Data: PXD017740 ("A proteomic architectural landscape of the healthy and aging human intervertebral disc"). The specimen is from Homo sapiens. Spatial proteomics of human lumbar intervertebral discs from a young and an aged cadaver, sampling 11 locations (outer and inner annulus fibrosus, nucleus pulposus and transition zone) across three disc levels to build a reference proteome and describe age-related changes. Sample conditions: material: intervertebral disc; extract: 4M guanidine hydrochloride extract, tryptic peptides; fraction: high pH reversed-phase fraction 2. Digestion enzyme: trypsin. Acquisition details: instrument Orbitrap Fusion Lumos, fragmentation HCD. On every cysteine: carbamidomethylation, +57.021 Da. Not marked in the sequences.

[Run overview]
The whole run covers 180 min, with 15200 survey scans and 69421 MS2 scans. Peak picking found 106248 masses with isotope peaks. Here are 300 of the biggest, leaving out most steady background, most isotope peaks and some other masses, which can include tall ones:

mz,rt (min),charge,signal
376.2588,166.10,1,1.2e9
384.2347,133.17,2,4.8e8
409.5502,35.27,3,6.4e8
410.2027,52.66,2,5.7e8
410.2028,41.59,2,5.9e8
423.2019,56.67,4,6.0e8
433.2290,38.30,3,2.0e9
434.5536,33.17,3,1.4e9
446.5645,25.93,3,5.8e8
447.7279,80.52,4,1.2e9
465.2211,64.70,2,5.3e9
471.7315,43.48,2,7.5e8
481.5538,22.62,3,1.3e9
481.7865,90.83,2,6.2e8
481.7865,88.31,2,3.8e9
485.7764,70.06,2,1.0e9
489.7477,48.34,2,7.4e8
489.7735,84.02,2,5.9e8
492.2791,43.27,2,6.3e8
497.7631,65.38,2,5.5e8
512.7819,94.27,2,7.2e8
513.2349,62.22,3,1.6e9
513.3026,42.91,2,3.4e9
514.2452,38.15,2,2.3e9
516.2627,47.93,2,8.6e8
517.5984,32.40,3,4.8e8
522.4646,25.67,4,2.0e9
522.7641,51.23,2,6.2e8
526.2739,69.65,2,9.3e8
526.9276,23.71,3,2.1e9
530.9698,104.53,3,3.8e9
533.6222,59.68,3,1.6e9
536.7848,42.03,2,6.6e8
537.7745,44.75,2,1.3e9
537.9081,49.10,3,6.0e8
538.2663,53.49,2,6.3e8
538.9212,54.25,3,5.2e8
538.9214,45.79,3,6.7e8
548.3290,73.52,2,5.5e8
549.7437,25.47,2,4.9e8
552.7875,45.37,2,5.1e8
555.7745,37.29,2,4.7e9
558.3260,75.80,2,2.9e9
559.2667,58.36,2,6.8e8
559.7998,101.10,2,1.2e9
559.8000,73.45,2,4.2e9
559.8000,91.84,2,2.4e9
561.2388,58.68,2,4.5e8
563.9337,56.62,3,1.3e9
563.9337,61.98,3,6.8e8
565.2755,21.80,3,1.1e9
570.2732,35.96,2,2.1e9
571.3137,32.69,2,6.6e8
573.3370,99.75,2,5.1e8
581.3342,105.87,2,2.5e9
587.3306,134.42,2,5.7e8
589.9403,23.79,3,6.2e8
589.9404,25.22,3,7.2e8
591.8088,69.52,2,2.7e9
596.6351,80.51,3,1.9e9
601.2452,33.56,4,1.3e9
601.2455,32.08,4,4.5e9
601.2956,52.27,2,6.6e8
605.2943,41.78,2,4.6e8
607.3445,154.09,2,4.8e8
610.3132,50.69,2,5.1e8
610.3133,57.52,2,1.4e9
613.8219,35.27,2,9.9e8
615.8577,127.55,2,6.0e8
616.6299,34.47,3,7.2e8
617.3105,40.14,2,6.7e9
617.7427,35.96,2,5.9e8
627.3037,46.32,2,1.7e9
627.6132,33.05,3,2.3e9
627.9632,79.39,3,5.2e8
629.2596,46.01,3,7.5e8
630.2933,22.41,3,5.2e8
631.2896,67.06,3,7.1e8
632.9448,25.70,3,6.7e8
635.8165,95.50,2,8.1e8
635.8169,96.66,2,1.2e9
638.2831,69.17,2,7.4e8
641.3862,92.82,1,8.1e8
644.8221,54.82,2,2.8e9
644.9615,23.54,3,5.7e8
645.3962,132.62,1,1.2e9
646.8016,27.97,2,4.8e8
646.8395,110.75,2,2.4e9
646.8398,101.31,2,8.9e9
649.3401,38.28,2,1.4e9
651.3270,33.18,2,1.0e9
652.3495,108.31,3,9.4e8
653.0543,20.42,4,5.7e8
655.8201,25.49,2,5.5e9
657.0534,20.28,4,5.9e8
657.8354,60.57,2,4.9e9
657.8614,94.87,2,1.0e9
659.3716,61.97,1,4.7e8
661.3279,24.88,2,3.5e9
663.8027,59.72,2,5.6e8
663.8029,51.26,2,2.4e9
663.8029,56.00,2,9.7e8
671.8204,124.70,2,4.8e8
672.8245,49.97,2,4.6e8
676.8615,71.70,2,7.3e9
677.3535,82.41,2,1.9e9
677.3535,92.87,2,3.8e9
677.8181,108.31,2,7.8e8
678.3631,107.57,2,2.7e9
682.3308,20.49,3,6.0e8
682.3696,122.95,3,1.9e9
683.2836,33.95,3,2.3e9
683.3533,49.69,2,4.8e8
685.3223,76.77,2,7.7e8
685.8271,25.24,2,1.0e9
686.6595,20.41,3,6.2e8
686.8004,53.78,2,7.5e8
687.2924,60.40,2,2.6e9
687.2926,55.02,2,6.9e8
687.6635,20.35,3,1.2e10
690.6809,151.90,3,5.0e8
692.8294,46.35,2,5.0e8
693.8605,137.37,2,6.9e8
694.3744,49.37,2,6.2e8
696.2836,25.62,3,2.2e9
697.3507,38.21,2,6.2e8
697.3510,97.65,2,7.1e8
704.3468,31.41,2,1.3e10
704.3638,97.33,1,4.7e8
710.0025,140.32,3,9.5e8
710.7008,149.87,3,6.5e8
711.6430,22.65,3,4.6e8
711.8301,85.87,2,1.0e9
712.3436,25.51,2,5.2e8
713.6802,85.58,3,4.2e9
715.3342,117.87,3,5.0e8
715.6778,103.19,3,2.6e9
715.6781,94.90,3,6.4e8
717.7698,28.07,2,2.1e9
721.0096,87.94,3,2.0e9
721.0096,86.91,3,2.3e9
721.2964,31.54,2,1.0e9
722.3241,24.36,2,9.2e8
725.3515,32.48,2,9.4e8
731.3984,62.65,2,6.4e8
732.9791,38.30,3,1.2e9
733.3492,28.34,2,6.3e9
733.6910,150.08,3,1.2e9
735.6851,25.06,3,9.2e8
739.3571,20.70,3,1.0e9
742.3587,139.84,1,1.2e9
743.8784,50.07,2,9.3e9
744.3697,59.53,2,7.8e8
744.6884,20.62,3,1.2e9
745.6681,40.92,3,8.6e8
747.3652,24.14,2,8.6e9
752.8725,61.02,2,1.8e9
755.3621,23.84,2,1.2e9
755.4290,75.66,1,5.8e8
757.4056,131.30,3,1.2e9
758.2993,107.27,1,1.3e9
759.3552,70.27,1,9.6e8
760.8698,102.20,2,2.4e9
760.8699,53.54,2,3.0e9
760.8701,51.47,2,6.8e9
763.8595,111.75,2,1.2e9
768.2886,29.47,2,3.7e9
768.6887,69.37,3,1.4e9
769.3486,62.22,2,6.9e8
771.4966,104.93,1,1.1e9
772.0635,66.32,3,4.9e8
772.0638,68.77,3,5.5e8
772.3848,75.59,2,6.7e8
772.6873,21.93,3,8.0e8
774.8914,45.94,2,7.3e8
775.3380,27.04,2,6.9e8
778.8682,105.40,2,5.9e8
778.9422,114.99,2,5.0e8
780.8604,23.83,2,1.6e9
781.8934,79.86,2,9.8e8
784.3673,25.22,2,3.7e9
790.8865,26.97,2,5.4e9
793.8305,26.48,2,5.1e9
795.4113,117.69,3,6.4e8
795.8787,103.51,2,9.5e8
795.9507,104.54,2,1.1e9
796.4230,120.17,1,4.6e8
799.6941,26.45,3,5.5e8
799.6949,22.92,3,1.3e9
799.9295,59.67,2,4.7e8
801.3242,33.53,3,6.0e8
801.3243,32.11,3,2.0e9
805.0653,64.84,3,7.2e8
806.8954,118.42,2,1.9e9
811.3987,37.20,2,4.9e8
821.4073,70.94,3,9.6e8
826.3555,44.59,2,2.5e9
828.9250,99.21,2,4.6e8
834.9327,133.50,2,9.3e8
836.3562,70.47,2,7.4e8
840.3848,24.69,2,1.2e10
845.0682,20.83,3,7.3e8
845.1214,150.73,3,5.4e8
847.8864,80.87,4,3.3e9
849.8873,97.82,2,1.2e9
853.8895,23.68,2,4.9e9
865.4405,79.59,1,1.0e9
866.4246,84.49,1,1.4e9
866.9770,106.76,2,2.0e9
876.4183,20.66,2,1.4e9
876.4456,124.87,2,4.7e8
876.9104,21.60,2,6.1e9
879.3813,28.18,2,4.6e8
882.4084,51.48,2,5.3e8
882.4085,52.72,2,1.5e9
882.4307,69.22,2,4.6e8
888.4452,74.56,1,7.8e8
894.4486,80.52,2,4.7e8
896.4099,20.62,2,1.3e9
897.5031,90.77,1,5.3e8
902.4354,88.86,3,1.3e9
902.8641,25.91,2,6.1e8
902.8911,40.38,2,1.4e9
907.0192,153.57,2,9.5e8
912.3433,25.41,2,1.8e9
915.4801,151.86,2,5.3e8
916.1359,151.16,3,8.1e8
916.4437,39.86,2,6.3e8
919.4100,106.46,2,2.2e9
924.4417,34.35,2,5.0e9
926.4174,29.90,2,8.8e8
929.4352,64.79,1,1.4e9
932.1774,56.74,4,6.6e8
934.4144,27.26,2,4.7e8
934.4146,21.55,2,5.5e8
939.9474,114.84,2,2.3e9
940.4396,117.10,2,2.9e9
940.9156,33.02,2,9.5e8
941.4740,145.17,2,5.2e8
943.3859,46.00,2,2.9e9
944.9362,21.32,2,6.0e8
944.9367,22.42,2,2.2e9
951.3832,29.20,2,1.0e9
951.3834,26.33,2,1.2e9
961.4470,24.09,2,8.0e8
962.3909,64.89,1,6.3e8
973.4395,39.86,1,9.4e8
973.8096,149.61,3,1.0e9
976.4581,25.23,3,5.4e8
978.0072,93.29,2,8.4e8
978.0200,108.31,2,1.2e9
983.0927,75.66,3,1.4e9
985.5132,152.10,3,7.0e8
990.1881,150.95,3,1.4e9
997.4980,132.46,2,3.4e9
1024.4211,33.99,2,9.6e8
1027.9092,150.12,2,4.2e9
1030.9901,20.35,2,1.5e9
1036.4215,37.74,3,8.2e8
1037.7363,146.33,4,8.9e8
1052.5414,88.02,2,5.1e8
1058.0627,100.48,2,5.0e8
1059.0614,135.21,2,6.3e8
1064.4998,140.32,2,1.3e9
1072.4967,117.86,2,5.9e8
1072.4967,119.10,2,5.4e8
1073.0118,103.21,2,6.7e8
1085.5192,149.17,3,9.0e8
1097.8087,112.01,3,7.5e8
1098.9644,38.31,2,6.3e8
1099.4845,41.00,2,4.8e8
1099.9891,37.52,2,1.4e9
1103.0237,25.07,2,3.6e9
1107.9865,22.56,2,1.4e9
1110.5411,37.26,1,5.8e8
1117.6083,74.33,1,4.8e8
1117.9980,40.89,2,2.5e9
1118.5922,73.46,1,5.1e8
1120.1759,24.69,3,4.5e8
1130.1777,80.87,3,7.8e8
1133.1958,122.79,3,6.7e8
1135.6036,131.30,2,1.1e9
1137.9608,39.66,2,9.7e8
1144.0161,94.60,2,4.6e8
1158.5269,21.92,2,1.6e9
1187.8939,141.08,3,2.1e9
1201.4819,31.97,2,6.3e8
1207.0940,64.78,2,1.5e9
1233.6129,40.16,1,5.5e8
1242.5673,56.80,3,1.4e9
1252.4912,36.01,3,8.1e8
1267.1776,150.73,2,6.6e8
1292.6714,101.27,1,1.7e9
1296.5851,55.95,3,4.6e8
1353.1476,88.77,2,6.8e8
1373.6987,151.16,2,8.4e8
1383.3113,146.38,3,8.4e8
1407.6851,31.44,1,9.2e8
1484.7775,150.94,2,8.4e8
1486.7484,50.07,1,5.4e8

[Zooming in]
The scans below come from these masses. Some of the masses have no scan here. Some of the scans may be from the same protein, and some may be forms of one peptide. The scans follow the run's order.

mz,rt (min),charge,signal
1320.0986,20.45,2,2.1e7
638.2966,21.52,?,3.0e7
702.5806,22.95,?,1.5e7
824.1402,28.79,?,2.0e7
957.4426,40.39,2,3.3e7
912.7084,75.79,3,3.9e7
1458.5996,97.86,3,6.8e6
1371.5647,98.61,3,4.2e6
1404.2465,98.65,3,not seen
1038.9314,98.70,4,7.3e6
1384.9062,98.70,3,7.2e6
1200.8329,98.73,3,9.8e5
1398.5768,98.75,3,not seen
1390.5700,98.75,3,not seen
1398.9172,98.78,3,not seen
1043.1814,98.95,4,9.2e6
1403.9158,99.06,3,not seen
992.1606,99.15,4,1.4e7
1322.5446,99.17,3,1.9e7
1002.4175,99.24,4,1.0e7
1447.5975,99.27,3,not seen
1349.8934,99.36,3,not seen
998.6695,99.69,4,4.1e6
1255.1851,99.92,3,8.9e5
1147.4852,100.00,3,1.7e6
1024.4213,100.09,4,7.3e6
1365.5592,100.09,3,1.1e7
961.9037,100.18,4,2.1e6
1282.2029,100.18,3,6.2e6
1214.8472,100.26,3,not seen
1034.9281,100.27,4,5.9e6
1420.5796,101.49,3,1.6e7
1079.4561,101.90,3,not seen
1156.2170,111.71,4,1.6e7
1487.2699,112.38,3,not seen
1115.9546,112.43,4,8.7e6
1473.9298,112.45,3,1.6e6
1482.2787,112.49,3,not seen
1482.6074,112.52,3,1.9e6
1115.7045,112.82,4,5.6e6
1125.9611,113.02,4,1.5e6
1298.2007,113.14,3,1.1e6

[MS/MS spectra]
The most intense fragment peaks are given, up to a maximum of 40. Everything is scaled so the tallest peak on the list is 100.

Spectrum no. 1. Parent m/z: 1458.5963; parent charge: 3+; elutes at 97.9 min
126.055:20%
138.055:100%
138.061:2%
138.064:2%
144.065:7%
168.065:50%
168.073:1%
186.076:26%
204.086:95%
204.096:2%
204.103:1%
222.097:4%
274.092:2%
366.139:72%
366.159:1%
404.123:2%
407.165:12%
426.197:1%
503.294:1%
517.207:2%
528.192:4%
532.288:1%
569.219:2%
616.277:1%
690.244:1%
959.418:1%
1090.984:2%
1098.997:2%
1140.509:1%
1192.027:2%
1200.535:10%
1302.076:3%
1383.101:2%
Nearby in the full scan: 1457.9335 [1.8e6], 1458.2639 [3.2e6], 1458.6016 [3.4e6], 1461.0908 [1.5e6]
Ion assignments:
532.288 → y4
404.123 → b3 +DQC
517.207 → b4 +I
616.277 → b5 +V
959.418 → b8 +DDI
138.055 → ox HexNAc fragment
144.065 → ox HexNAc fragment
168.065 → ox HexNAc-2H2O
186.076 → ox HexNAc-H2O
204.086 → ox HexNAc
366.139 → ox HexHexNAc
528.192 → ox Hex2HexNAc
1098.997 → Y0²⁺
1200.535 → Y1²⁺
1302.076 → Y2²⁺
1383.101 → Y3²⁺
Match: DQCIVDDITYNVNDTFHK carrying about 2175 Da of N-glycan of unsettled composition, taking the precursor as the M+2 isotope peak
P(correct): 90%
Also possible: none in contention
Protein: Fibronectin (FN1, P02751)

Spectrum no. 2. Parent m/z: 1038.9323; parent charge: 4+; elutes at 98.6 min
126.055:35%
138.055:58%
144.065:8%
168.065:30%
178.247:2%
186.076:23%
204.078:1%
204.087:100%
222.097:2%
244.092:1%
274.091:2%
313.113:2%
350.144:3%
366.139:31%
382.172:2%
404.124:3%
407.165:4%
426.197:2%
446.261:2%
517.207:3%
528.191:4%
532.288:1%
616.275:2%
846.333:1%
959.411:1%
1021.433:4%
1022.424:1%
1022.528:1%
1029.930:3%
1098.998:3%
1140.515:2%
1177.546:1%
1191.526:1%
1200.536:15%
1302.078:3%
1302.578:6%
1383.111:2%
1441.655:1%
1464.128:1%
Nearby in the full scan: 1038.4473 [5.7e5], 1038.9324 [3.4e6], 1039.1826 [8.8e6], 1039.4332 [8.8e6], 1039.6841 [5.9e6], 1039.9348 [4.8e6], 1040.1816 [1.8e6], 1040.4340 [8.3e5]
Ion assignments:
532.288 → y4
244.092 → b2 +DQ
404.124 → b3 +C
517.207 → b4 +I
616.275 → b5 +V
846.333 → b7 +DD
959.411 → b8 +I
138.055 → ox HexNAc fragment
144.065 → ox HexNAc fragment
168.065 → ox HexNAc-2H2O
186.076 → ox HexNAc-H2O
204.087 → ox HexNAc
366.139 → ox HexHexNAc
528.191 → ox Hex2HexNAc
1098.998 → Y0²⁺
1200.536 → Y1²⁺
1302.078 → Y2²⁺
1383.111 → Y3²⁺
1464.128 → Y4²⁺
1302.578 → Y2²⁺ isotope
Match: DQCIVDDITYNVNDTFHK, glycosylated (about 1956 Da of glycan, composition uncertain)
P(correct): 90%
Also possible: none in contention
Protein: Fibronectin (FN1, P02751)

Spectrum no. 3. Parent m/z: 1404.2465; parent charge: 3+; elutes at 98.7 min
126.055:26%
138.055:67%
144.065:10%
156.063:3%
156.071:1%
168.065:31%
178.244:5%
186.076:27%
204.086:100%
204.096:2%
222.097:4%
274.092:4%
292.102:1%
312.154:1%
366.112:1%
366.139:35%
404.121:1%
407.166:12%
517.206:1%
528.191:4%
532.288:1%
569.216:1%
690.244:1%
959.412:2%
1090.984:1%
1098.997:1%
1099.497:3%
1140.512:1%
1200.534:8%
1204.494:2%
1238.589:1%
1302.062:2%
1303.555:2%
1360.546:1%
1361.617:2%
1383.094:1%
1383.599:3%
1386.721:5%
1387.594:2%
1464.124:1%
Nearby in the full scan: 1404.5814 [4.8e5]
Ion assignments:
532.288 → y4
1238.589 → y10
404.121 → b3 +DQC
517.206 → b4 +I
959.412 → b8
138.055 → ox HexNAc fragment
144.065 → ox HexNAc fragment
168.065 → ox HexNAc-2H2O
186.076 → ox HexNAc-H2O
204.086 → ox HexNAc
366.139 → ox HexHexNAc
528.191 → ox Hex2HexNAc
1098.997 → Y0²⁺
1200.534 → Y1²⁺
1302.062 → Y2²⁺
1383.094 → Y3²⁺
1464.124 → Y4²⁺
1099.497 → Y0²⁺ isotope
1383.599 → Y3²⁺ isotope
Match: DQCIVDDITYNVNDTFHK plus an N-glycan near 2013 Da; its composition is open, taking the precursor as the M+1 isotope peak
P(correct): 90%
Also possible: none in contention
Protein: Fibronectin (FN1, P02751)

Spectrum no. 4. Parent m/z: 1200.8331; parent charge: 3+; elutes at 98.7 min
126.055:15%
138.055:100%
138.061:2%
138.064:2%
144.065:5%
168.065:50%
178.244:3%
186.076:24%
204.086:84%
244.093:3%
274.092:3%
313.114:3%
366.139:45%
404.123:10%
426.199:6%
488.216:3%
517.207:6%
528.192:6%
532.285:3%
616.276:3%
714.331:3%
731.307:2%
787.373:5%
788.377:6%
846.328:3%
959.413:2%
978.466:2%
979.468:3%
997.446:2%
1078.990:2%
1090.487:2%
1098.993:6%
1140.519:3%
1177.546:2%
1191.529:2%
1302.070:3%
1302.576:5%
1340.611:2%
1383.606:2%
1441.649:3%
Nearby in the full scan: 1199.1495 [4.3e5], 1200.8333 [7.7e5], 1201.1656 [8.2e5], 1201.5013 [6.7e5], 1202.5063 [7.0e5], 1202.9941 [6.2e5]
Ion assignments:
532.285 → y4
244.093 → b2 +DQ
404.123 → b3 +C
517.207 → b4 +I
616.276 → b5 +V
731.307 → b6 +D
846.328 → b7 +D
959.413 → b8 +I
138.055 → ox HexNAc fragment
144.065 → ox HexNAc fragment
168.065 → ox HexNAc-2H2O
186.076 → ox HexNAc-H2O
204.086 → ox HexNAc
366.139 → ox HexHexNAc
528.192 → ox Hex2HexNAc
1098.993 → Y0²⁺
1302.070 → Y2²⁺
488.216 → internal CIVD
1302.576 → Y2²⁺ isotope
Match: DQCIVDDITYNVNDTFHK with an N-glycan of about 1403 Da, composition not settled
P(correct): 90%
Also possible: none in contention
Protein: Fibronectin (FN1, P02751)

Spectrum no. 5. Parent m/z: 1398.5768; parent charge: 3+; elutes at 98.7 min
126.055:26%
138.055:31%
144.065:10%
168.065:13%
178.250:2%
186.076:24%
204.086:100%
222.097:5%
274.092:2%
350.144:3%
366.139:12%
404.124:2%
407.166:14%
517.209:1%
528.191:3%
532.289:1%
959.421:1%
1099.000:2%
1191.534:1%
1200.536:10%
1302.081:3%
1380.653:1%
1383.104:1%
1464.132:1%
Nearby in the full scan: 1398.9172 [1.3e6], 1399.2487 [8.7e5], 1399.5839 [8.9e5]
Ion assignments:
532.289 → y4
404.124 → b3 +DQC
517.209 → b4 +I
959.421 → b8
138.055 → ox HexNAc fragment
144.065 → ox HexNAc fragment
168.065 → ox HexNAc-2H2O
186.076 → ox HexNAc-H2O
204.086 → ox HexNAc
366.139 → ox HexHexNAc
528.191 → ox Hex2HexNAc
1099.000 → Y0²⁺
1200.536 → Y1²⁺
1302.081 → Y2²⁺
1383.104 → Y3²⁺
1464.132 → Y4²⁺
Match: DQCIVDDITYNVNDTFHK, glycosylated (about 1997 Da of glycan, composition uncertain)
P(correct): 90%
Also possible: none in contention
Protein: Fibronectin (FN1, P02751)

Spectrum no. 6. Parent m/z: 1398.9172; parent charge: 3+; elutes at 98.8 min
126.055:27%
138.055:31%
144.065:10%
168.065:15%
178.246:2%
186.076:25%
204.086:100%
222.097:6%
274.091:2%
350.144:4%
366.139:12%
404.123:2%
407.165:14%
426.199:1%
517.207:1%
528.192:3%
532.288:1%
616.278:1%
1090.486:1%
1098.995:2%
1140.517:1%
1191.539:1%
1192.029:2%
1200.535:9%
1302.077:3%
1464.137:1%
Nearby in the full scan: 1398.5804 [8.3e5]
Ion assignments:
532.288 → y4
404.123 → b3 +DQC
517.207 → b4 +I
616.278 → b5 +V
138.055 → ox HexNAc fragment
144.065 → ox HexNAc fragment
168.065 → ox HexNAc-2H2O
186.076 → ox HexNAc-H2O
204.086 → ox HexNAc
366.139 → ox HexHexNAc
528.192 → ox Hex2HexNAc
1098.995 → Y0²⁺
1200.535 → Y1²⁺
1302.077 → Y2²⁺
1464.137 → Y4²⁺
Match: DQCIVDDITYNVNDTFHK plus an N-glycan near 1997 Da; its composition is open, taking the precursor as the M+1 isotope peak
P(correct): 90%
Also possible: none in contention
Protein: Fibronectin (FN1, P02751)

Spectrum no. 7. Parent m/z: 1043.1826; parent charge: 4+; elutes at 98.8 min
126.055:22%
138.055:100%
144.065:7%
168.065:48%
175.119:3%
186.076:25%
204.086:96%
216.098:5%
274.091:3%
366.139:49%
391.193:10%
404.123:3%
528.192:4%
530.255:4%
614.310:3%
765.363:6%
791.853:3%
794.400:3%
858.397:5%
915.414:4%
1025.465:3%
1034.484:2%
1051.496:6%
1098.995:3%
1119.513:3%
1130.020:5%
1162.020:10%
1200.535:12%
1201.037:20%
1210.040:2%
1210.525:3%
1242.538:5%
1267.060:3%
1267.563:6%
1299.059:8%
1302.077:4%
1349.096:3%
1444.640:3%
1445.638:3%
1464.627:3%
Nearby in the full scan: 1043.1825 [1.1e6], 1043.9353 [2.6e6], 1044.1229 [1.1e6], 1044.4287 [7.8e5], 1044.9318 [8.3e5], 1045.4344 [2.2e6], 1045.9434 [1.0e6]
Ion assignments: no assignments
Match: unknown

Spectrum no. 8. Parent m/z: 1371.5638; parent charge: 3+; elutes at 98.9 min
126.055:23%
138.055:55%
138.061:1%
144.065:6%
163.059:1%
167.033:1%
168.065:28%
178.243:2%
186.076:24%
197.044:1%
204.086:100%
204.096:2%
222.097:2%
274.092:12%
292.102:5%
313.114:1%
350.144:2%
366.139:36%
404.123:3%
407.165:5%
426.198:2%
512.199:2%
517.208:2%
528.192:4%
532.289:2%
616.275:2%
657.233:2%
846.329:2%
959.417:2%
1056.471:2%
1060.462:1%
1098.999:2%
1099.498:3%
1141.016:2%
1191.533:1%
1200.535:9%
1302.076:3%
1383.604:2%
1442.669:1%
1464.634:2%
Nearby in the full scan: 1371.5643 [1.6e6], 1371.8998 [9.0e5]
Ion assignments:
532.289 → y4
404.123 → b3 +DQC
517.208 → b4 +I
616.275 → b5 +V
846.329 → b7 +DD
959.417 → b8 +I
1060.462 → b9 +T
138.055 → ox HexNAc fragment
144.065 → ox HexNAc fragment
168.065 → ox HexNAc-2H2O
186.076 → ox HexNAc-H2O
204.086 → ox HexNAc
366.139 → ox HexHexNAc
512.199 → ox HexHexNAcFuc
528.192 → ox Hex2HexNAc
1098.999 → Y0²⁺
1200.535 → Y1²⁺
1302.076 → Y2²⁺
1099.498 → Y0²⁺ isotope
Match: DQCIVDDITYNVNDTFHK carrying about 1915 Da of N-glycan of unsettled composition, taking the precursor as the M+1 isotope peak
P(correct): 90%
Also possible: none in contention
Protein: Fibronectin (FN1, P02751)

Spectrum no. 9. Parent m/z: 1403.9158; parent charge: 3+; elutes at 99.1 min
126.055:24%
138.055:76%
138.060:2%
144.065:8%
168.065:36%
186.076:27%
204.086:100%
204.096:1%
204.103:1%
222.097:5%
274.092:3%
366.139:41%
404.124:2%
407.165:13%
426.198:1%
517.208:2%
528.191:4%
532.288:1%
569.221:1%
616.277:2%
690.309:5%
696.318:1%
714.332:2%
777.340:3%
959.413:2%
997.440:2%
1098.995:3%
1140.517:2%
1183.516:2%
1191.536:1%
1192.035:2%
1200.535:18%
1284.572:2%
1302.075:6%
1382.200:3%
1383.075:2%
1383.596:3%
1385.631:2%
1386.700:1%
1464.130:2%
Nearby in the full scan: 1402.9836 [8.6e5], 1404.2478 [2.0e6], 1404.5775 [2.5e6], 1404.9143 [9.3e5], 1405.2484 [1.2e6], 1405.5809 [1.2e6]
Ion assignments:
532.288 → y4
404.124 → b3 +DQC
517.208 → b4 +I
616.277 → b5 +V
959.413 → b8 +DDI
138.055 → ox HexNAc fragment
144.065 → ox HexNAc fragment
168.065 → ox HexNAc-2H2O
186.076 → ox HexNAc-H2O
204.086 → ox HexNAc
366.139 → ox HexHexNAc
528.191 → ox Hex2HexNAc
1098.995 → Y0²⁺
1200.535 → Y1²⁺
1302.075 → Y2²⁺
1464.130 → Y4²⁺
Match: DQCIVDDITYNVNDTFHK carrying about 2013 Da of N-glycan of unsettled composition
P(correct): 90%
Also possible: none in contention
Protein: Fibronectin (FN1, P02751)

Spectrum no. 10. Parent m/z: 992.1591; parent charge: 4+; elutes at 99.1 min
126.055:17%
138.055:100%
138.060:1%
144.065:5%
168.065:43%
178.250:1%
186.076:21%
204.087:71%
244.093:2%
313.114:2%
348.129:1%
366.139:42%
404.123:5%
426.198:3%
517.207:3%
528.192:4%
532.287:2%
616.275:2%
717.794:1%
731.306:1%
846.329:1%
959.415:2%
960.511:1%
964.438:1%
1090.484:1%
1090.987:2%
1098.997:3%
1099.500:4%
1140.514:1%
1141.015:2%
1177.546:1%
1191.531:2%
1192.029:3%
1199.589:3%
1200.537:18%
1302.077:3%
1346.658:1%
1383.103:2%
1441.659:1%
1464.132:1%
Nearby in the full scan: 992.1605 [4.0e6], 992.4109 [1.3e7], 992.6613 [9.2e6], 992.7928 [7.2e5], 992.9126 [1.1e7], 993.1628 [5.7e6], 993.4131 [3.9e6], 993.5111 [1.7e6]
Ion assignments:
532.287 → y4
244.093 → b2 +DQ
404.123 → b3 +C
517.207 → b4 +I
616.275 → b5 +V
731.306 → b6 +D
846.329 → b7 +D
959.415 → b8 +I
138.055 → ox HexNAc fragment
144.065 → ox HexNAc fragment
168.065 → ox HexNAc-2H2O
186.076 → ox HexNAc-H2O
204.087 → ox HexNAc
366.139 → ox HexHexNAc
528.192 → ox Hex2HexNAc
1098.997 → Y0²⁺
1200.537 → Y1²⁺
1302.077 → Y2²⁺
1383.103 → Y3²⁺
1464.132 → Y4²⁺
1099.500 → Y0²⁺ isotope
Match: DQCIVDDITYNVNDTFHK plus an N-glycan near 1769 Da; its composition is open
P(correct): 90%
Also possible: none in contention
Protein: Fibronectin (FN1, P02751)

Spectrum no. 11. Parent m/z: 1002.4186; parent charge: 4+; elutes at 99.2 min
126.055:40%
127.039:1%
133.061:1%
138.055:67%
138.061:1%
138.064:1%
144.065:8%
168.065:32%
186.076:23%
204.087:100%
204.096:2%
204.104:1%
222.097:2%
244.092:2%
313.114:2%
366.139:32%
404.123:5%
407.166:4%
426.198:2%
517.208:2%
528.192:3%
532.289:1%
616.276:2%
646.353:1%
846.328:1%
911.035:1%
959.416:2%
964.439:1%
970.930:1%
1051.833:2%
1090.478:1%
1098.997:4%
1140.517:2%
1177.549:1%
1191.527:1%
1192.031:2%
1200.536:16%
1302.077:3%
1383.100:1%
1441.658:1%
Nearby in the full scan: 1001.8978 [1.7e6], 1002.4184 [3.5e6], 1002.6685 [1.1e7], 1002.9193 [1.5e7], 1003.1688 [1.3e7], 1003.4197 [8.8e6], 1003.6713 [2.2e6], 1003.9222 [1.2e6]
Ion assignments:
532.289 → y4
244.092 → b2 +DQ
404.123 → b3 +C
517.208 → b4 +I
616.276 → b5 +V
846.328 → b7 +DD
959.416 → b8 +I
138.055 → ox HexNAc fragment
144.065 → ox HexNAc fragment
168.065 → ox HexNAc-2H2O
186.076 → ox HexNAc-H2O
204.087 → ox HexNAc
366.139 → ox HexHexNAc
528.192 → ox Hex2HexNAc
1098.997 → Y0²⁺
1200.536 → Y1²⁺
1302.077 → Y2²⁺
1383.100 → Y3²⁺
Match: DQCIVDDITYNVNDTFHK with an N-glycan of about 1810 Da, composition not settled
P(correct): 90%
Also possible: none in contention
Protein: Fibronectin (FN1, P02751)

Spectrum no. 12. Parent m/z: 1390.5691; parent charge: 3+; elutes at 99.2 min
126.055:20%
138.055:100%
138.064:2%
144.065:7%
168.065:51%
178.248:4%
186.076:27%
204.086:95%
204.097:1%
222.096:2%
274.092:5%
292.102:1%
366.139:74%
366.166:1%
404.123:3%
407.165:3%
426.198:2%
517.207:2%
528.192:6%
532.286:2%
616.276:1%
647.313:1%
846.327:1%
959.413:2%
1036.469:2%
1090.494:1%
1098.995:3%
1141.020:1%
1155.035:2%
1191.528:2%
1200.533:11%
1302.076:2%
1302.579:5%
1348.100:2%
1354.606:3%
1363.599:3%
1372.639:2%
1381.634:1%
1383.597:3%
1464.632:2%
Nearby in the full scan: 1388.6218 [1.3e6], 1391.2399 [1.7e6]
Ion assignments:
532.286 → y4
647.313 → y5 +D
404.123 → b3 +DQC
517.207 → b4 +I
616.276 → b5 +V
846.327 → b7 +DD
959.413 → b8 +I
138.055 → ox HexNAc fragment
144.065 → ox HexNAc fragment
168.065 → ox HexNAc-2H2O
186.076 → ox HexNAc-H2O
204.086 → ox HexNAc
366.139 → ox HexHexNAc
528.192 → ox Hex2HexNAc
1098.995 → Y0²⁺
1200.533 → Y1²⁺
1302.076 → Y2²⁺
1302.579 → Y2²⁺ isotope
Match: DQCIVDDITYNVNDTFHK carrying about 1972 Da of N-glycan of unsettled composition, taking the precursor as the M+1 isotope peak
P(correct): 90%
Also possible: none in contention
Protein: Fibronectin (FN1, P02751)

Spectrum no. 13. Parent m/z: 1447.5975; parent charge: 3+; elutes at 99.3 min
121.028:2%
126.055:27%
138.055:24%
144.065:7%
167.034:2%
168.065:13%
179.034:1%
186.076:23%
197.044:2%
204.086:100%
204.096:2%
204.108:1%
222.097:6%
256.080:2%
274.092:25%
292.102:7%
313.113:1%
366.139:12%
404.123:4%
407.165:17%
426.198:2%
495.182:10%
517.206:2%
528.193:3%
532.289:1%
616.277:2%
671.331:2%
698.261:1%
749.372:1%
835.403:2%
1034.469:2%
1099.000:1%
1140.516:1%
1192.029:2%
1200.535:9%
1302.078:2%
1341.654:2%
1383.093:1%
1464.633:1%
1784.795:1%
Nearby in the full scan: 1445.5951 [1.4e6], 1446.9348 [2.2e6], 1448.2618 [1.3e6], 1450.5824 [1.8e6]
Ion assignments:
532.289 → y4
404.123 → b3 +DQC
517.206 → b4 +I
616.277 → b5 +V
138.055 → ox HexNAc fragment
144.065 → ox HexNAc fragment
168.065 → ox HexNAc-2H2O
186.076 → ox HexNAc-H2O
204.086 → ox HexNAc
366.139 → ox HexHexNAc
528.193 → ox Hex2HexNAc
1099.000 → Y0²⁺
1200.535 → Y1²⁺
1302.078 → Y2²⁺
1383.093 → Y3²⁺
Match: DQCIVDDITYNVNDTFHK plus an N-glycan near 2143 Da; its composition is open, taking the precursor as the M+1 isotope peak
P(correct): 90%
Also possible: none in contention
Protein: Fibronectin (FN1, P02751)

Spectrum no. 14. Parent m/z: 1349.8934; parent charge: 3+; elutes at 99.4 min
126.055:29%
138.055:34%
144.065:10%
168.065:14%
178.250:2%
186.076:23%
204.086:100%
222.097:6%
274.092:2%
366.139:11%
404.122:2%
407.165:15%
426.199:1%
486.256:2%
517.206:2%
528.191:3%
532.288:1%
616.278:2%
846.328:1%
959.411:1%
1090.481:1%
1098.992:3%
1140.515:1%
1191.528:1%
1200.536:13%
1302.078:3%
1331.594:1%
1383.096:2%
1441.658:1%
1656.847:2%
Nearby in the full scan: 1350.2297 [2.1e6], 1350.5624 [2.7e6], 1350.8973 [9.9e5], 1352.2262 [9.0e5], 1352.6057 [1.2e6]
Ion assignments:
532.288 → y4
404.122 → b3 +DQC
517.206 → b4 +I
616.278 → b5 +V
846.328 → b7 +DD
959.411 → b8 +I
138.055 → ox HexNAc fragment
144.065 → ox HexNAc fragment
168.065 → ox HexNAc-2H2O
186.076 → ox HexNAc-H2O
204.086 → ox HexNAc
366.139 → ox HexHexNAc
528.191 → ox Hex2HexNAc
1098.992 → Y0²⁺
1200.536 → Y1²⁺
1302.078 → Y2²⁺
1383.096 → Y3²⁺
Match: DQCIVDDITYNVNDTFHK with an N-glycan of about 1851 Da, composition not settled
P(correct): 90%
Also possible: none in contention
Protein: Fibronectin (FN1, P02751)

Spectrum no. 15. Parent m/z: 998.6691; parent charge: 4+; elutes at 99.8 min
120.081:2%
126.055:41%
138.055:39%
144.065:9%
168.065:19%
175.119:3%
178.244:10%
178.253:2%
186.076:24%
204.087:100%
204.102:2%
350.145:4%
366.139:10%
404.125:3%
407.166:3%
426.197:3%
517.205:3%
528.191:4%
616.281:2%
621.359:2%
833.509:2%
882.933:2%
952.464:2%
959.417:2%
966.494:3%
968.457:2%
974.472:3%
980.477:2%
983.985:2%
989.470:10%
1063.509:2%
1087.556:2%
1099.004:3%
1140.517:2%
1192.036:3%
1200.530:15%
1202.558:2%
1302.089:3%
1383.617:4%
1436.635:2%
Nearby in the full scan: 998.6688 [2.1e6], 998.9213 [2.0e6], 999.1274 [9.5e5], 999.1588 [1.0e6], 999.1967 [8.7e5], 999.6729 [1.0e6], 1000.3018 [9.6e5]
Ion assignments:
974.472 → y8
404.125 → b3 +DQC
517.205 → b4 +I
616.281 → b5 +V
959.417 → b8 +DDI
1436.635 → b12
968.457 → y16-H2O²⁺
138.055 → ox HexNAc fragment
144.065 → ox HexNAc fragment
168.065 → ox HexNAc-2H2O
186.076 → ox HexNAc-H2O
204.087 → ox HexNAc
366.139 → ox HexHexNAc
528.191 → ox Hex2HexNAc
1099.004 → Y0²⁺
1200.530 → Y1²⁺
1302.089 → Y2²⁺
120.081 → immonium F
Match: DQCIVDDITYNVNDTFHK with an N-glycan of about 1794 Da, composition not settled, taking the precursor as the M+1 isotope peak
P(correct): 90%
Also possible: none in contention
Protein: Fibronectin (FN1, P02751)

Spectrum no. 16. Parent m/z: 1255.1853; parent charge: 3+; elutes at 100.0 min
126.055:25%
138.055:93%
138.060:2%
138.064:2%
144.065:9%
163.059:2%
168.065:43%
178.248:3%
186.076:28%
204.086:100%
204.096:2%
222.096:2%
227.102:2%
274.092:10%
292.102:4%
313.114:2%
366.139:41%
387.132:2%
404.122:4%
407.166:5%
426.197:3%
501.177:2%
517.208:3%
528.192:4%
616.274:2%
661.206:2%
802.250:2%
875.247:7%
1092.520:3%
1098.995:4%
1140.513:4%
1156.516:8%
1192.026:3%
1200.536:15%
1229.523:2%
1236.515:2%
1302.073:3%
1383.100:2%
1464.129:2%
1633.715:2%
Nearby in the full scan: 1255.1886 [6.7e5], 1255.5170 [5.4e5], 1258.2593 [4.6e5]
Ion assignments: no assignments
Match: no confident match

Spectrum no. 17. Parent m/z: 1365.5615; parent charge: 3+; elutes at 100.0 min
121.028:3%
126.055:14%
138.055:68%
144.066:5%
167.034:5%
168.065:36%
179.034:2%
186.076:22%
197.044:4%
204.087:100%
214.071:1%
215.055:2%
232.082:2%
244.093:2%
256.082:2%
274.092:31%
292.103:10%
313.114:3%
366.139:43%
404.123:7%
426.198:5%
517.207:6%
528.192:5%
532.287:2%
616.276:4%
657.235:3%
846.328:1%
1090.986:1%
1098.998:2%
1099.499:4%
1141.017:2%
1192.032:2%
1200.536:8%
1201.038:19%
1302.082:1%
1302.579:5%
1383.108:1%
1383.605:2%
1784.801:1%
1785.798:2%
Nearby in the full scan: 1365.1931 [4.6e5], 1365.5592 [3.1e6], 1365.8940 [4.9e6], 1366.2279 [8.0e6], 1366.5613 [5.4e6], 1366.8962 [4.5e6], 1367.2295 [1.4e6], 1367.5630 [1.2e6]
Ion assignments:
532.287 → y4
244.093 → b2 +DQ
404.123 → b3 +C
517.207 → b4 +I
616.276 → b5 +V
846.328 → b7 +DD
138.055 → ox HexNAc fragment
144.066 → ox HexNAc fragment
168.065 → ox HexNAc-2H2O
186.076 → ox HexNAc-H2O
204.087 → ox HexNAc
274.092 → ox NeuAc-H2O
292.103 → ox NeuAc
366.139 → ox HexHexNAc
528.192 → ox Hex2HexNAc
657.235 → ox HexHexNAcNeuAc
1098.998 → Y0²⁺
1200.536 → Y1²⁺
1302.082 → Y2²⁺
1383.108 → Y3²⁺
1099.499 → Y0²⁺ isotope
1201.038 → Y1²⁺ isotope
1383.605 → Y3²⁺ isotope
Match: DQCIVDDITYNVNDTFHK with an N-glycan of about 1898 Da, composition not settled
P(correct): 90%
Also possible: none in contention
Protein: Fibronectin (FN1, P02751)

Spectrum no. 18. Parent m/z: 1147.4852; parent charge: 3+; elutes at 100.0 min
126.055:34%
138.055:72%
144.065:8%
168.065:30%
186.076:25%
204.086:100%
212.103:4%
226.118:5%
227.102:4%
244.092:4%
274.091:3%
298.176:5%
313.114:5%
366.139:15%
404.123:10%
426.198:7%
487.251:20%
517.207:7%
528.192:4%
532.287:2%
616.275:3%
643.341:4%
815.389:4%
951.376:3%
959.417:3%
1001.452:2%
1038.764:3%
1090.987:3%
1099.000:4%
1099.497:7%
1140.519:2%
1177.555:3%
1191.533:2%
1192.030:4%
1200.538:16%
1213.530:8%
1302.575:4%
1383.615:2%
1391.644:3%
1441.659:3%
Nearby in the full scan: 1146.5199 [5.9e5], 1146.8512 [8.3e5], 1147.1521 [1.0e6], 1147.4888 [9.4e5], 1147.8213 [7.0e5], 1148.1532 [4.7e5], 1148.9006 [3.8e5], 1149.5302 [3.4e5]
Ion assignments:
532.287 → y4
244.092 → b2 +DQ
404.123 → b3 +C
517.207 → b4 +I
616.275 → b5 +V
959.417 → b8 +DDI
138.055 → ox HexNAc fragment
144.065 → ox HexNAc fragment
168.065 → ox HexNAc-2H2O
186.076 → ox HexNAc-H2O
204.086 → ox HexNAc
366.139 → ox HexHexNAc
528.192 → ox Hex2HexNAc
1099.000 → Y0²⁺
1200.538 → Y1²⁺
1099.497 → Y0²⁺ isotope
Match: DQCIVDDITYNVNDTFHK with an N-glycan of about 1241 Da, composition not settled, taking the precursor as the M+2 isotope peak
P(correct): 90%
Also possible: none in contention
Protein: Fibronectin (FN1, P02751)

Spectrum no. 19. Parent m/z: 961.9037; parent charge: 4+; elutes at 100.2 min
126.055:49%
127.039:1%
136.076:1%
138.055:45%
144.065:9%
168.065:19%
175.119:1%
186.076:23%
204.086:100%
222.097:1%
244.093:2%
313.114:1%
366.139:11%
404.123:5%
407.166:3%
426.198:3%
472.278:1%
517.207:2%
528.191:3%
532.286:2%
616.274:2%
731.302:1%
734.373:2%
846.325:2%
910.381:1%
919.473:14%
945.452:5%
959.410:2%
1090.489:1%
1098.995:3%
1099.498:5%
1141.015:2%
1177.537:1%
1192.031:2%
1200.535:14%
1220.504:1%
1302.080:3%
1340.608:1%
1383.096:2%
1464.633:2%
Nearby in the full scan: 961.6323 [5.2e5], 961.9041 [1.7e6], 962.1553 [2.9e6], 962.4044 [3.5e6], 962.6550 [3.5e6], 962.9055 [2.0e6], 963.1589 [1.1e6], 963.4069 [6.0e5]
Ion assignments:
532.286 → y4
244.093 → b2 +DQ
404.123 → b3 +C
517.207 → b4 +I
616.274 → b5 +V
731.302 → b6 +D
846.325 → b7 +D
959.410 → b8 +I
138.055 → ox HexNAc fragment
144.065 → ox HexNAc fragment
168.065 → ox HexNAc-2H2O
186.076 → ox HexNAc-H2O
204.086 → ox HexNAc
366.139 → ox HexHexNAc
528.191 → ox Hex2HexNAc
1098.995 → Y0²⁺
1200.535 → Y1²⁺
1302.080 → Y2²⁺
1383.096 → Y3²⁺
136.076 → immonium Y
1099.498 → Y0²⁺ isotope
Match: DQCIVDDITYNVN[+1647.6132]DTFHK
P(correct): 90%
Also possible: none in contention
Protein: Fibronectin (FN1, P02751)

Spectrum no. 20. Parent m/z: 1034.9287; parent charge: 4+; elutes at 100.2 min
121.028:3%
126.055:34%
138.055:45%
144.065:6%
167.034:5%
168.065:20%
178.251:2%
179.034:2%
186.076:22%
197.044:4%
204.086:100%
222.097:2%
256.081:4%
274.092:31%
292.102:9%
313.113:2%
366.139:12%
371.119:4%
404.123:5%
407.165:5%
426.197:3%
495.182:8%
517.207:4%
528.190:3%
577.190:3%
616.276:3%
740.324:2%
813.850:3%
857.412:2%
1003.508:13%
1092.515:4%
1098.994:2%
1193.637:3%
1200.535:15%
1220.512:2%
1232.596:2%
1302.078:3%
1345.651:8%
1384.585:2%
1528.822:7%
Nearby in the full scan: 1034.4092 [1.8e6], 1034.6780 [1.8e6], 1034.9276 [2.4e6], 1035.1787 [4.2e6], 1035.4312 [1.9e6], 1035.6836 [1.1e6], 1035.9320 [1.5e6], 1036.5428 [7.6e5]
Ion assignments: no assignments
Match: unidentified

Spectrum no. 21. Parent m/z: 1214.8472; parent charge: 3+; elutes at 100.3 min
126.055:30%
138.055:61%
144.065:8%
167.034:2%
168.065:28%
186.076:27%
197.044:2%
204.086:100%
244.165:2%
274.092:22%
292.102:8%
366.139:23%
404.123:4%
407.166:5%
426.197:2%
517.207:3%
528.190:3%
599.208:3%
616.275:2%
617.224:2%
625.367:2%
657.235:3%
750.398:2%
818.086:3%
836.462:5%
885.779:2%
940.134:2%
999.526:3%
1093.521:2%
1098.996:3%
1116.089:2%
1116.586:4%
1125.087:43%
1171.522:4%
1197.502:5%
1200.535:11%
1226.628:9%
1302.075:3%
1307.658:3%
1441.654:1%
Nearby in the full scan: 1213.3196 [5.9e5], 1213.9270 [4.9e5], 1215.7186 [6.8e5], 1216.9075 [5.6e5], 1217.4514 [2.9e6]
Ion assignments: no assignments
Match: no confident match

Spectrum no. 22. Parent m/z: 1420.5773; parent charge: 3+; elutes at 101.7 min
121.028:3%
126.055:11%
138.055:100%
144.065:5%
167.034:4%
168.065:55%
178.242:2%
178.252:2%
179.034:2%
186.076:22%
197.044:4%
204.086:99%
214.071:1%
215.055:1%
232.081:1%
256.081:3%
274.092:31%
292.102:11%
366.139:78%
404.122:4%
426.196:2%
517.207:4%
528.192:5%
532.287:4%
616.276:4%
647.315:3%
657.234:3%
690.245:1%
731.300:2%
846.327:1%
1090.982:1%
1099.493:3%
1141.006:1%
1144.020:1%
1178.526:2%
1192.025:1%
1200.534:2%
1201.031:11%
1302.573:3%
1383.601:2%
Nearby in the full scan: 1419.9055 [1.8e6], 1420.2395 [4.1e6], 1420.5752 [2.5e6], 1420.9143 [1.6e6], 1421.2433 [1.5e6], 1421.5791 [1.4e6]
Ion assignments: no assignments
Match: no reliable match

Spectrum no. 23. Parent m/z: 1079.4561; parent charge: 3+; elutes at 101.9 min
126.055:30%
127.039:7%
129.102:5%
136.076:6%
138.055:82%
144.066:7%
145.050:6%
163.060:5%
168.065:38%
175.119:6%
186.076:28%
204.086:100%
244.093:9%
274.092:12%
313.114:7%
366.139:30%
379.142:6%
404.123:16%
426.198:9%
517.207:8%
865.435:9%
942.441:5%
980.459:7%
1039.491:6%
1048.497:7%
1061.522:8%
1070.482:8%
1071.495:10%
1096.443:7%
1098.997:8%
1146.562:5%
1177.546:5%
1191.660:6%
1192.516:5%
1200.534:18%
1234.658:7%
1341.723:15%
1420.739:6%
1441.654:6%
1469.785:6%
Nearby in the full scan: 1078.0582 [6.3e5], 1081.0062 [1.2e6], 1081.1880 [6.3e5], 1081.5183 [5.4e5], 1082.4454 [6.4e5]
Ion assignments: no assignments
Match: unknown

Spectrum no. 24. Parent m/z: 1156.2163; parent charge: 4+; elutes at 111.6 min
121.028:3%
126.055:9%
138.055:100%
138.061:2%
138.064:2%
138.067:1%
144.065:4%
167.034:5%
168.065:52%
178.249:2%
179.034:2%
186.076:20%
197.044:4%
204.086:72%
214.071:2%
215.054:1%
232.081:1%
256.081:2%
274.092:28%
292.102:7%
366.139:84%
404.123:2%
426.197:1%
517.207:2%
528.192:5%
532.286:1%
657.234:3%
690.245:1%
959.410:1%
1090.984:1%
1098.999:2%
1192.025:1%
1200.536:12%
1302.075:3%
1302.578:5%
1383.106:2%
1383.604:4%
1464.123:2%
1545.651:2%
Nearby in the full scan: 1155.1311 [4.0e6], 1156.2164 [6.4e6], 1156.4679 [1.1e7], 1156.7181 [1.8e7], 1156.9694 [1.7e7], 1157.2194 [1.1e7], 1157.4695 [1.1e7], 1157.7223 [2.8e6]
Ion assignments:
532.286 → y4
404.123 → b3 +DQC
517.207 → b4 +I
959.410 → b8
138.055 → ox HexNAc fragment
144.065 → ox HexNAc fragment
168.065 → ox HexNAc-2H2O
186.076 → ox HexNAc-H2O
204.086 → ox HexNAc
274.092 → ox NeuAc-H2O
292.102 → ox NeuAc
366.139 → ox HexHexNAc
528.192 → ox Hex2HexNAc
657.234 → ox HexHexNAcNeuAc
1098.999 → Y0²⁺
1200.536 → Y1²⁺
1302.075 → Y2²⁺
1383.106 → Y3²⁺
1464.123 → Y4²⁺
1302.578 → Y2²⁺ isotope
1383.604 → Y3²⁺ isotope
Match: DQCIVDDITYNVNDTFHK plus an N-glycan near 2425 Da; its composition is open
P(correct): 90%
Also possible: none in contention
Protein: Fibronectin (FN1, P02751)

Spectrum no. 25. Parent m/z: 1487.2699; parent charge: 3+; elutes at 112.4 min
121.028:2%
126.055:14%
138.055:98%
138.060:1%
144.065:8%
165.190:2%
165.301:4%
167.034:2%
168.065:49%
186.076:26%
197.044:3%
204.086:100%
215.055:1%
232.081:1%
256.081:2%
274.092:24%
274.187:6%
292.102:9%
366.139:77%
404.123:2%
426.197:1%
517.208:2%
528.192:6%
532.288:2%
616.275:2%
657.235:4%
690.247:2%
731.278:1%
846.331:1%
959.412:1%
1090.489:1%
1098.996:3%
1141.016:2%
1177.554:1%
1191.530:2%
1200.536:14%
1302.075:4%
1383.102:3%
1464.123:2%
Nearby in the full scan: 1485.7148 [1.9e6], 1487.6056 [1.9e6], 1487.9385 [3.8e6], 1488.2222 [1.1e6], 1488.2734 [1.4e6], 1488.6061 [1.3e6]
Ion assignments:
532.288 → y4
404.123 → b3 +DQC
517.208 → b4 +I
616.275 → b5 +V
846.331 → b7 +DD
959.412 → b8 +I
138.055 → ox HexNAc fragment
144.065 → ox HexNAc fragment
168.065 → ox HexNAc-2H2O
186.076 → ox HexNAc-H2O
204.086 → ox HexNAc
274.092 → ox NeuAc-H2O
292.102 → ox NeuAc
366.139 → ox HexHexNAc
528.192 → ox Hex2HexNAc
657.235 → ox HexHexNAcNeuAc
1098.996 → Y0²⁺
1200.536 → Y1²⁺
1302.075 → Y2²⁺
1383.102 → Y3²⁺
1464.123 → Y4²⁺
Match: DQCIVDDITYNVNDTFHK plus an N-glycan near 2263 Da; its composition is open
P(correct): 90%
Also possible: none in contention
Protein: Fibronectin (FN1, P02751)

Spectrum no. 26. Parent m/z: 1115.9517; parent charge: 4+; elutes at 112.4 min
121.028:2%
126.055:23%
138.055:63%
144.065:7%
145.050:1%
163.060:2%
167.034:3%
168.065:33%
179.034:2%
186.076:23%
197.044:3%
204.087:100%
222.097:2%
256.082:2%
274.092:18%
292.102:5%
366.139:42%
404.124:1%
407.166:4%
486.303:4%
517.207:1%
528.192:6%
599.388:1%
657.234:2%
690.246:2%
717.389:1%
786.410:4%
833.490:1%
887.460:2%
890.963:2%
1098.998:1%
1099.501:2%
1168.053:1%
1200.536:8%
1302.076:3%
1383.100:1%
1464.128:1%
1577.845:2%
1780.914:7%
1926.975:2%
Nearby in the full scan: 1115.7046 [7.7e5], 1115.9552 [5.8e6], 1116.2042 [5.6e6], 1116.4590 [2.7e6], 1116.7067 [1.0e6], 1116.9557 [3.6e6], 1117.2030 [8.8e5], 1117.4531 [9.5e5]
Ion assignments: no assignments
Match: no confident match

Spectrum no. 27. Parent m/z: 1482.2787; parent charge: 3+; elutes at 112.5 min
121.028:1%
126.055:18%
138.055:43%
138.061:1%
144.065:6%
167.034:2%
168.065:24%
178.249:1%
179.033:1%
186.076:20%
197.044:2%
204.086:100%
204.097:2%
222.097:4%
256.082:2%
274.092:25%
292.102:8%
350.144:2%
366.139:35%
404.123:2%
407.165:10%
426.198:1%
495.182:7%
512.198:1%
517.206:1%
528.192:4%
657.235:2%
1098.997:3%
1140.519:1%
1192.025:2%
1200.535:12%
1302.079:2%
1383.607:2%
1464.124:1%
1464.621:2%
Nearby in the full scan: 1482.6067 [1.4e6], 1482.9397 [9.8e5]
Ion assignments: no assignments
Match: no reliable match

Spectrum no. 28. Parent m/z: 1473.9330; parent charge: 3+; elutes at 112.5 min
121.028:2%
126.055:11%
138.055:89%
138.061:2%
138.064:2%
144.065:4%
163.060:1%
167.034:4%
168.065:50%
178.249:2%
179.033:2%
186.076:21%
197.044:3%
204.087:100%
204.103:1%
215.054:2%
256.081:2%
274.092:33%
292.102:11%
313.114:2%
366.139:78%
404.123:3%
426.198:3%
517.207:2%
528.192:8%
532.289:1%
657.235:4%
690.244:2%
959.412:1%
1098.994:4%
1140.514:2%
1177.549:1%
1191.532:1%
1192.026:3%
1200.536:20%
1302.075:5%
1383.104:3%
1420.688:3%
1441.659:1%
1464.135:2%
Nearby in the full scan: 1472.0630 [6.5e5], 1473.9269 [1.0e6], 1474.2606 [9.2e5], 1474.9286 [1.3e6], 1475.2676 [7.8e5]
Ion assignments:
532.289 → y4
404.123 → b3 +DQC
517.207 → b4 +I
959.412 → b8
138.055 → ox HexNAc fragment
144.065 → ox HexNAc fragment
168.065 → ox HexNAc-2H2O
186.076 → ox HexNAc-H2O
204.087 → ox HexNAc
366.139 → ox HexHexNAc
528.192 → ox Hex2HexNAc
1098.994 → Y0²⁺
1200.536 → Y1²⁺
1302.075 → Y2²⁺
1383.104 → Y3²⁺
1464.135 → Y4²⁺
Match: DQCIVDDITYNVNDTFHK plus an N-glycan near 2223 Da; its composition is open
P(correct): 90%
Also possible: none in contention
Protein: Fibronectin (FN1, P02751)

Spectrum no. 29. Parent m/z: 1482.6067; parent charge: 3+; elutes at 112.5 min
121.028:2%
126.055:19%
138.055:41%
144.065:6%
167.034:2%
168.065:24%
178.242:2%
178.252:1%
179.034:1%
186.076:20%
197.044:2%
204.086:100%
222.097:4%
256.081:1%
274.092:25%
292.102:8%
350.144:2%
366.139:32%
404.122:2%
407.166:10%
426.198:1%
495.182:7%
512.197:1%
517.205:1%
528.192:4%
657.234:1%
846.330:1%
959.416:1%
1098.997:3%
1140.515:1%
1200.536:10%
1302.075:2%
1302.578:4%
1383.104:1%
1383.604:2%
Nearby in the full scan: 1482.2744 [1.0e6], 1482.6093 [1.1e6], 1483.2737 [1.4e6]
Ion assignments:
404.122 → b3 +DQC
517.205 → b4 +I
846.330 → b7 +VDD
959.416 → b8 +I
138.055 → ox HexNAc fragment
144.065 → ox HexNAc fragment
168.065 → ox HexNAc-2H2O
186.076 → ox HexNAc-H2O
204.086 → ox HexNAc
274.092 → ox NeuAc-H2O
292.102 → ox NeuAc
366.139 → ox HexHexNAc
512.197 → ox HexHexNAcFuc
528.192 → ox Hex2HexNAc
657.234 → ox HexHexNAcNeuAc
1098.997 → Y0²⁺
1200.536 → Y1²⁺
1302.075 → Y2²⁺
1383.104 → Y3²⁺
1302.578 → Y2²⁺ isotope
1383.604 → Y3²⁺ isotope
Match: DQCIVDDITYNVNDTFHK, glycosylated (about 2247 Da of glycan, composition uncertain), taking the precursor as the M+2 isotope peak
P(correct): 90%
Also possible: none in contention
Protein: Fibronectin (FN1, P02751)

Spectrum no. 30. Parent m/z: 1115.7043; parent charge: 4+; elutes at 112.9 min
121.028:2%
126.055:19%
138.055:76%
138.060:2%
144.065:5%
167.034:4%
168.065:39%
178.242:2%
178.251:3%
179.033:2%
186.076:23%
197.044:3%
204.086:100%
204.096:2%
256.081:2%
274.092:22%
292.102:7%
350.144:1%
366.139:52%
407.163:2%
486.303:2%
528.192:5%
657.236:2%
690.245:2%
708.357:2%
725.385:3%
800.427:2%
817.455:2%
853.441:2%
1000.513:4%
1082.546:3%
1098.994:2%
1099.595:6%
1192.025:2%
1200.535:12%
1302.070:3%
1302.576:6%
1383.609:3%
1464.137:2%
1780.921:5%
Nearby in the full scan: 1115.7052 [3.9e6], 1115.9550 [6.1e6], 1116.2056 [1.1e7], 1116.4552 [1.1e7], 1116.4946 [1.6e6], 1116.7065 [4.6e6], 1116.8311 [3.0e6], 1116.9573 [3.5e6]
Ion assignments: no assignments
Match: unidentified

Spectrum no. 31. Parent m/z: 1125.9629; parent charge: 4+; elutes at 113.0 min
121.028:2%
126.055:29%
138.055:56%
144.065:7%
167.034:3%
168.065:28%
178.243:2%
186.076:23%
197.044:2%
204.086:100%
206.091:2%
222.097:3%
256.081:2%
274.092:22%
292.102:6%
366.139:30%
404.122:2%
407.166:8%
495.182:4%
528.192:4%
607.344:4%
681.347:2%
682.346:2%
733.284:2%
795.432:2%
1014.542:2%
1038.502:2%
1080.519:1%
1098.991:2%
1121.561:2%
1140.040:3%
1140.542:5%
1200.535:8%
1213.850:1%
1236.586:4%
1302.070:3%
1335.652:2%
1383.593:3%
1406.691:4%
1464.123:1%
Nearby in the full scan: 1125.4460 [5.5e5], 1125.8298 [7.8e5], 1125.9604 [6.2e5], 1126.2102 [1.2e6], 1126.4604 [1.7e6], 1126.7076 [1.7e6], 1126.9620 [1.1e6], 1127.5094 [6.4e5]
Ion assignments: no assignments
Match: unassigned

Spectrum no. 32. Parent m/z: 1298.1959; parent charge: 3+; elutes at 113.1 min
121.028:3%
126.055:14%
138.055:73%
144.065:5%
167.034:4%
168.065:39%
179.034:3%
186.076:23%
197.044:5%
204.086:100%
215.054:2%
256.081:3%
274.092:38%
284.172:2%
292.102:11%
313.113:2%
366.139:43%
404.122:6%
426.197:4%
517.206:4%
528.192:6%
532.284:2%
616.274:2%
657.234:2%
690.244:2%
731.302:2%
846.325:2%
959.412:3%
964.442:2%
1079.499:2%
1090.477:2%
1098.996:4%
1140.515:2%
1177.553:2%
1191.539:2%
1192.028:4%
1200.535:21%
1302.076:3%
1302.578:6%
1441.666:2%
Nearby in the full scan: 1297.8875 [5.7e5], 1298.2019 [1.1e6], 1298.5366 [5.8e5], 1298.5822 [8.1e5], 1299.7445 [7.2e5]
Ion assignments:
284.172 → y2 +HK
532.284 → y4 +TF
404.122 → b3 +DQC
517.206 → b4 +I
616.274 → b5 +V
731.302 → b6 +D
846.325 → b7 +D
959.412 → b8 +I
138.055 → ox HexNAc fragment
144.065 → ox HexNAc fragment
168.065 → ox HexNAc-2H2O
186.076 → ox HexNAc-H2O
204.086 → ox HexNAc
366.139 → ox HexHexNAc
528.192 → ox Hex2HexNAc
1098.996 → Y0²⁺
1200.535 → Y1²⁺
1302.076 → Y2²⁺
1302.578 → Y2²⁺ isotope
Match: DQCIVDDITYNVNDTFHK carrying about 1696 Da of N-glycan of unsettled composition
P(correct): 90%
Also possible: none in contention
Protein: Fibronectin (FN1, P02751)

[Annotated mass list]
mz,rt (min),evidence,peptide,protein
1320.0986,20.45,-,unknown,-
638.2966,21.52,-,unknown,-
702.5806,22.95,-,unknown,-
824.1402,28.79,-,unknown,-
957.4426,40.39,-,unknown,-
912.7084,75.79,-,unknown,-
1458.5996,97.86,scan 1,"DQCIVDDITYNVNDTFHK plus an N-glycan near 2175 Da; its composition is open, taking the precursor as the M+2 isotope peak",FN1
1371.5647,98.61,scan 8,"DQCIVDDITYNVNDTFHK plus an N-glycan near 1915 Da; its composition is open, taking the precursor as the M+1 isotope peak",FN1
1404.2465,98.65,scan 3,"DQCIVDDITYNVNDTFHK, glycosylated (about 2013 Da of glycan, composition uncertain), taking the precursor as the M+1 isotope peak",FN1
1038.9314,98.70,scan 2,DQCIVDDITYNVNDTFHK carrying about 1956 Da of N-glycan of unsettled composition,FN1
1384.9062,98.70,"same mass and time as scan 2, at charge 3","DQCIVDDITYNVNDTFHK, glycosylated (about 1956 Da of glycan, composition uncertain)",FN1
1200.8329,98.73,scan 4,"DQCIVDDITYNVNDTFHK, glycosylated (about 1403 Da of glycan, composition uncertain)",FN1
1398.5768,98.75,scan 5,"DQCIVDDITYNVNDTFHK with an N-glycan of about 1997 Da, composition not settled",FN1
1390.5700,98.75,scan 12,"DQCIVDDITYNVNDTFHK with an N-glycan of about 1972 Da, composition not settled, taking the precursor as the M+1 isotope peak",FN1
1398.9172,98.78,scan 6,"DQCIVDDITYNVNDTFHK plus an N-glycan near 1997 Da; its composition is open, taking the precursor as the M+1 isotope peak",FN1
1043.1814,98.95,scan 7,unknown,-
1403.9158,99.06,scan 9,"DQCIVDDITYNVNDTFHK, glycosylated (about 2013 Da of glycan, composition uncertain)",FN1
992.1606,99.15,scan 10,DQCIVDDITYNVNDTFHK plus an N-glycan near 1769 Da; its composition is open,FN1
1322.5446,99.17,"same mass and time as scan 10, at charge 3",DQCIVDDITYNVNDTFHK carrying about 1769 Da of N-glycan of unsettled composition,FN1
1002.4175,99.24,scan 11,DQCIVDDITYNVNDTFHK plus an N-glycan near 1810 Da; its composition is open,FN1
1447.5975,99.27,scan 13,"DQCIVDDITYNVNDTFHK with an N-glycan of about 2143 Da, composition not settled, taking the precursor as the M+1 isotope peak",FN1
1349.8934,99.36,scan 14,"DQCIVDDITYNVNDTFHK with an N-glycan of about 1851 Da, composition not settled",FN1
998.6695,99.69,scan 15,"DQCIVDDITYNVNDTFHK with an N-glycan of about 1794 Da, composition not settled, taking the precursor as the M+1 isotope peak",FN1
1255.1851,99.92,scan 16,unknown,-
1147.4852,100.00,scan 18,"DQCIVDDITYNVNDTFHK with an N-glycan of about 1241 Da, composition not settled, taking the precursor as the M+2 isotope peak",FN1
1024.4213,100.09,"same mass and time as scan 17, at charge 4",DQCIVDDITYNVNDTFHK carrying about 1898 Da of N-glycan of unsettled composition,FN1
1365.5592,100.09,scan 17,"DQCIVDDITYNVNDTFHK with an N-glycan of about 1898 Da, composition not settled",FN1
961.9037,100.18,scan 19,DQCIVDDITYNVN[+1647.6132]DTFHK,FN1
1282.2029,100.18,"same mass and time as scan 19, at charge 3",DQCIVDDITYNVN[+1647.6132]DTFHK,FN1
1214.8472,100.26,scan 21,unknown,-
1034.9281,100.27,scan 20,unknown,-
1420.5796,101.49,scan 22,unknown,-
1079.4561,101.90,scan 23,unknown,-
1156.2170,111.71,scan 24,"DQCIVDDITYNVNDTFHK, glycosylated (about 2425 Da of glycan, composition uncertain)",FN1
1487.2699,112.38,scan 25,DQCIVDDITYNVNDTFHK plus an N-glycan near 2263 Da; its composition is open,FN1
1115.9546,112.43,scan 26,unknown,-
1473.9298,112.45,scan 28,DQCIVDDITYNVNDTFHK plus an N-glycan near 2223 Da; its composition is open,FN1
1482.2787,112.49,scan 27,unknown,-
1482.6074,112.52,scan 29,"DQCIVDDITYNVNDTFHK plus an N-glycan near 2247 Da; its composition is open, taking the precursor as the M+2 isotope peak",FN1
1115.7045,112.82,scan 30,unknown,-
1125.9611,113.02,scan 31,unknown,-
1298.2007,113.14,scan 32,DQCIVDDITYNVNDTFHK carrying about 1696 Da of N-glycan of unsettled composition,FN1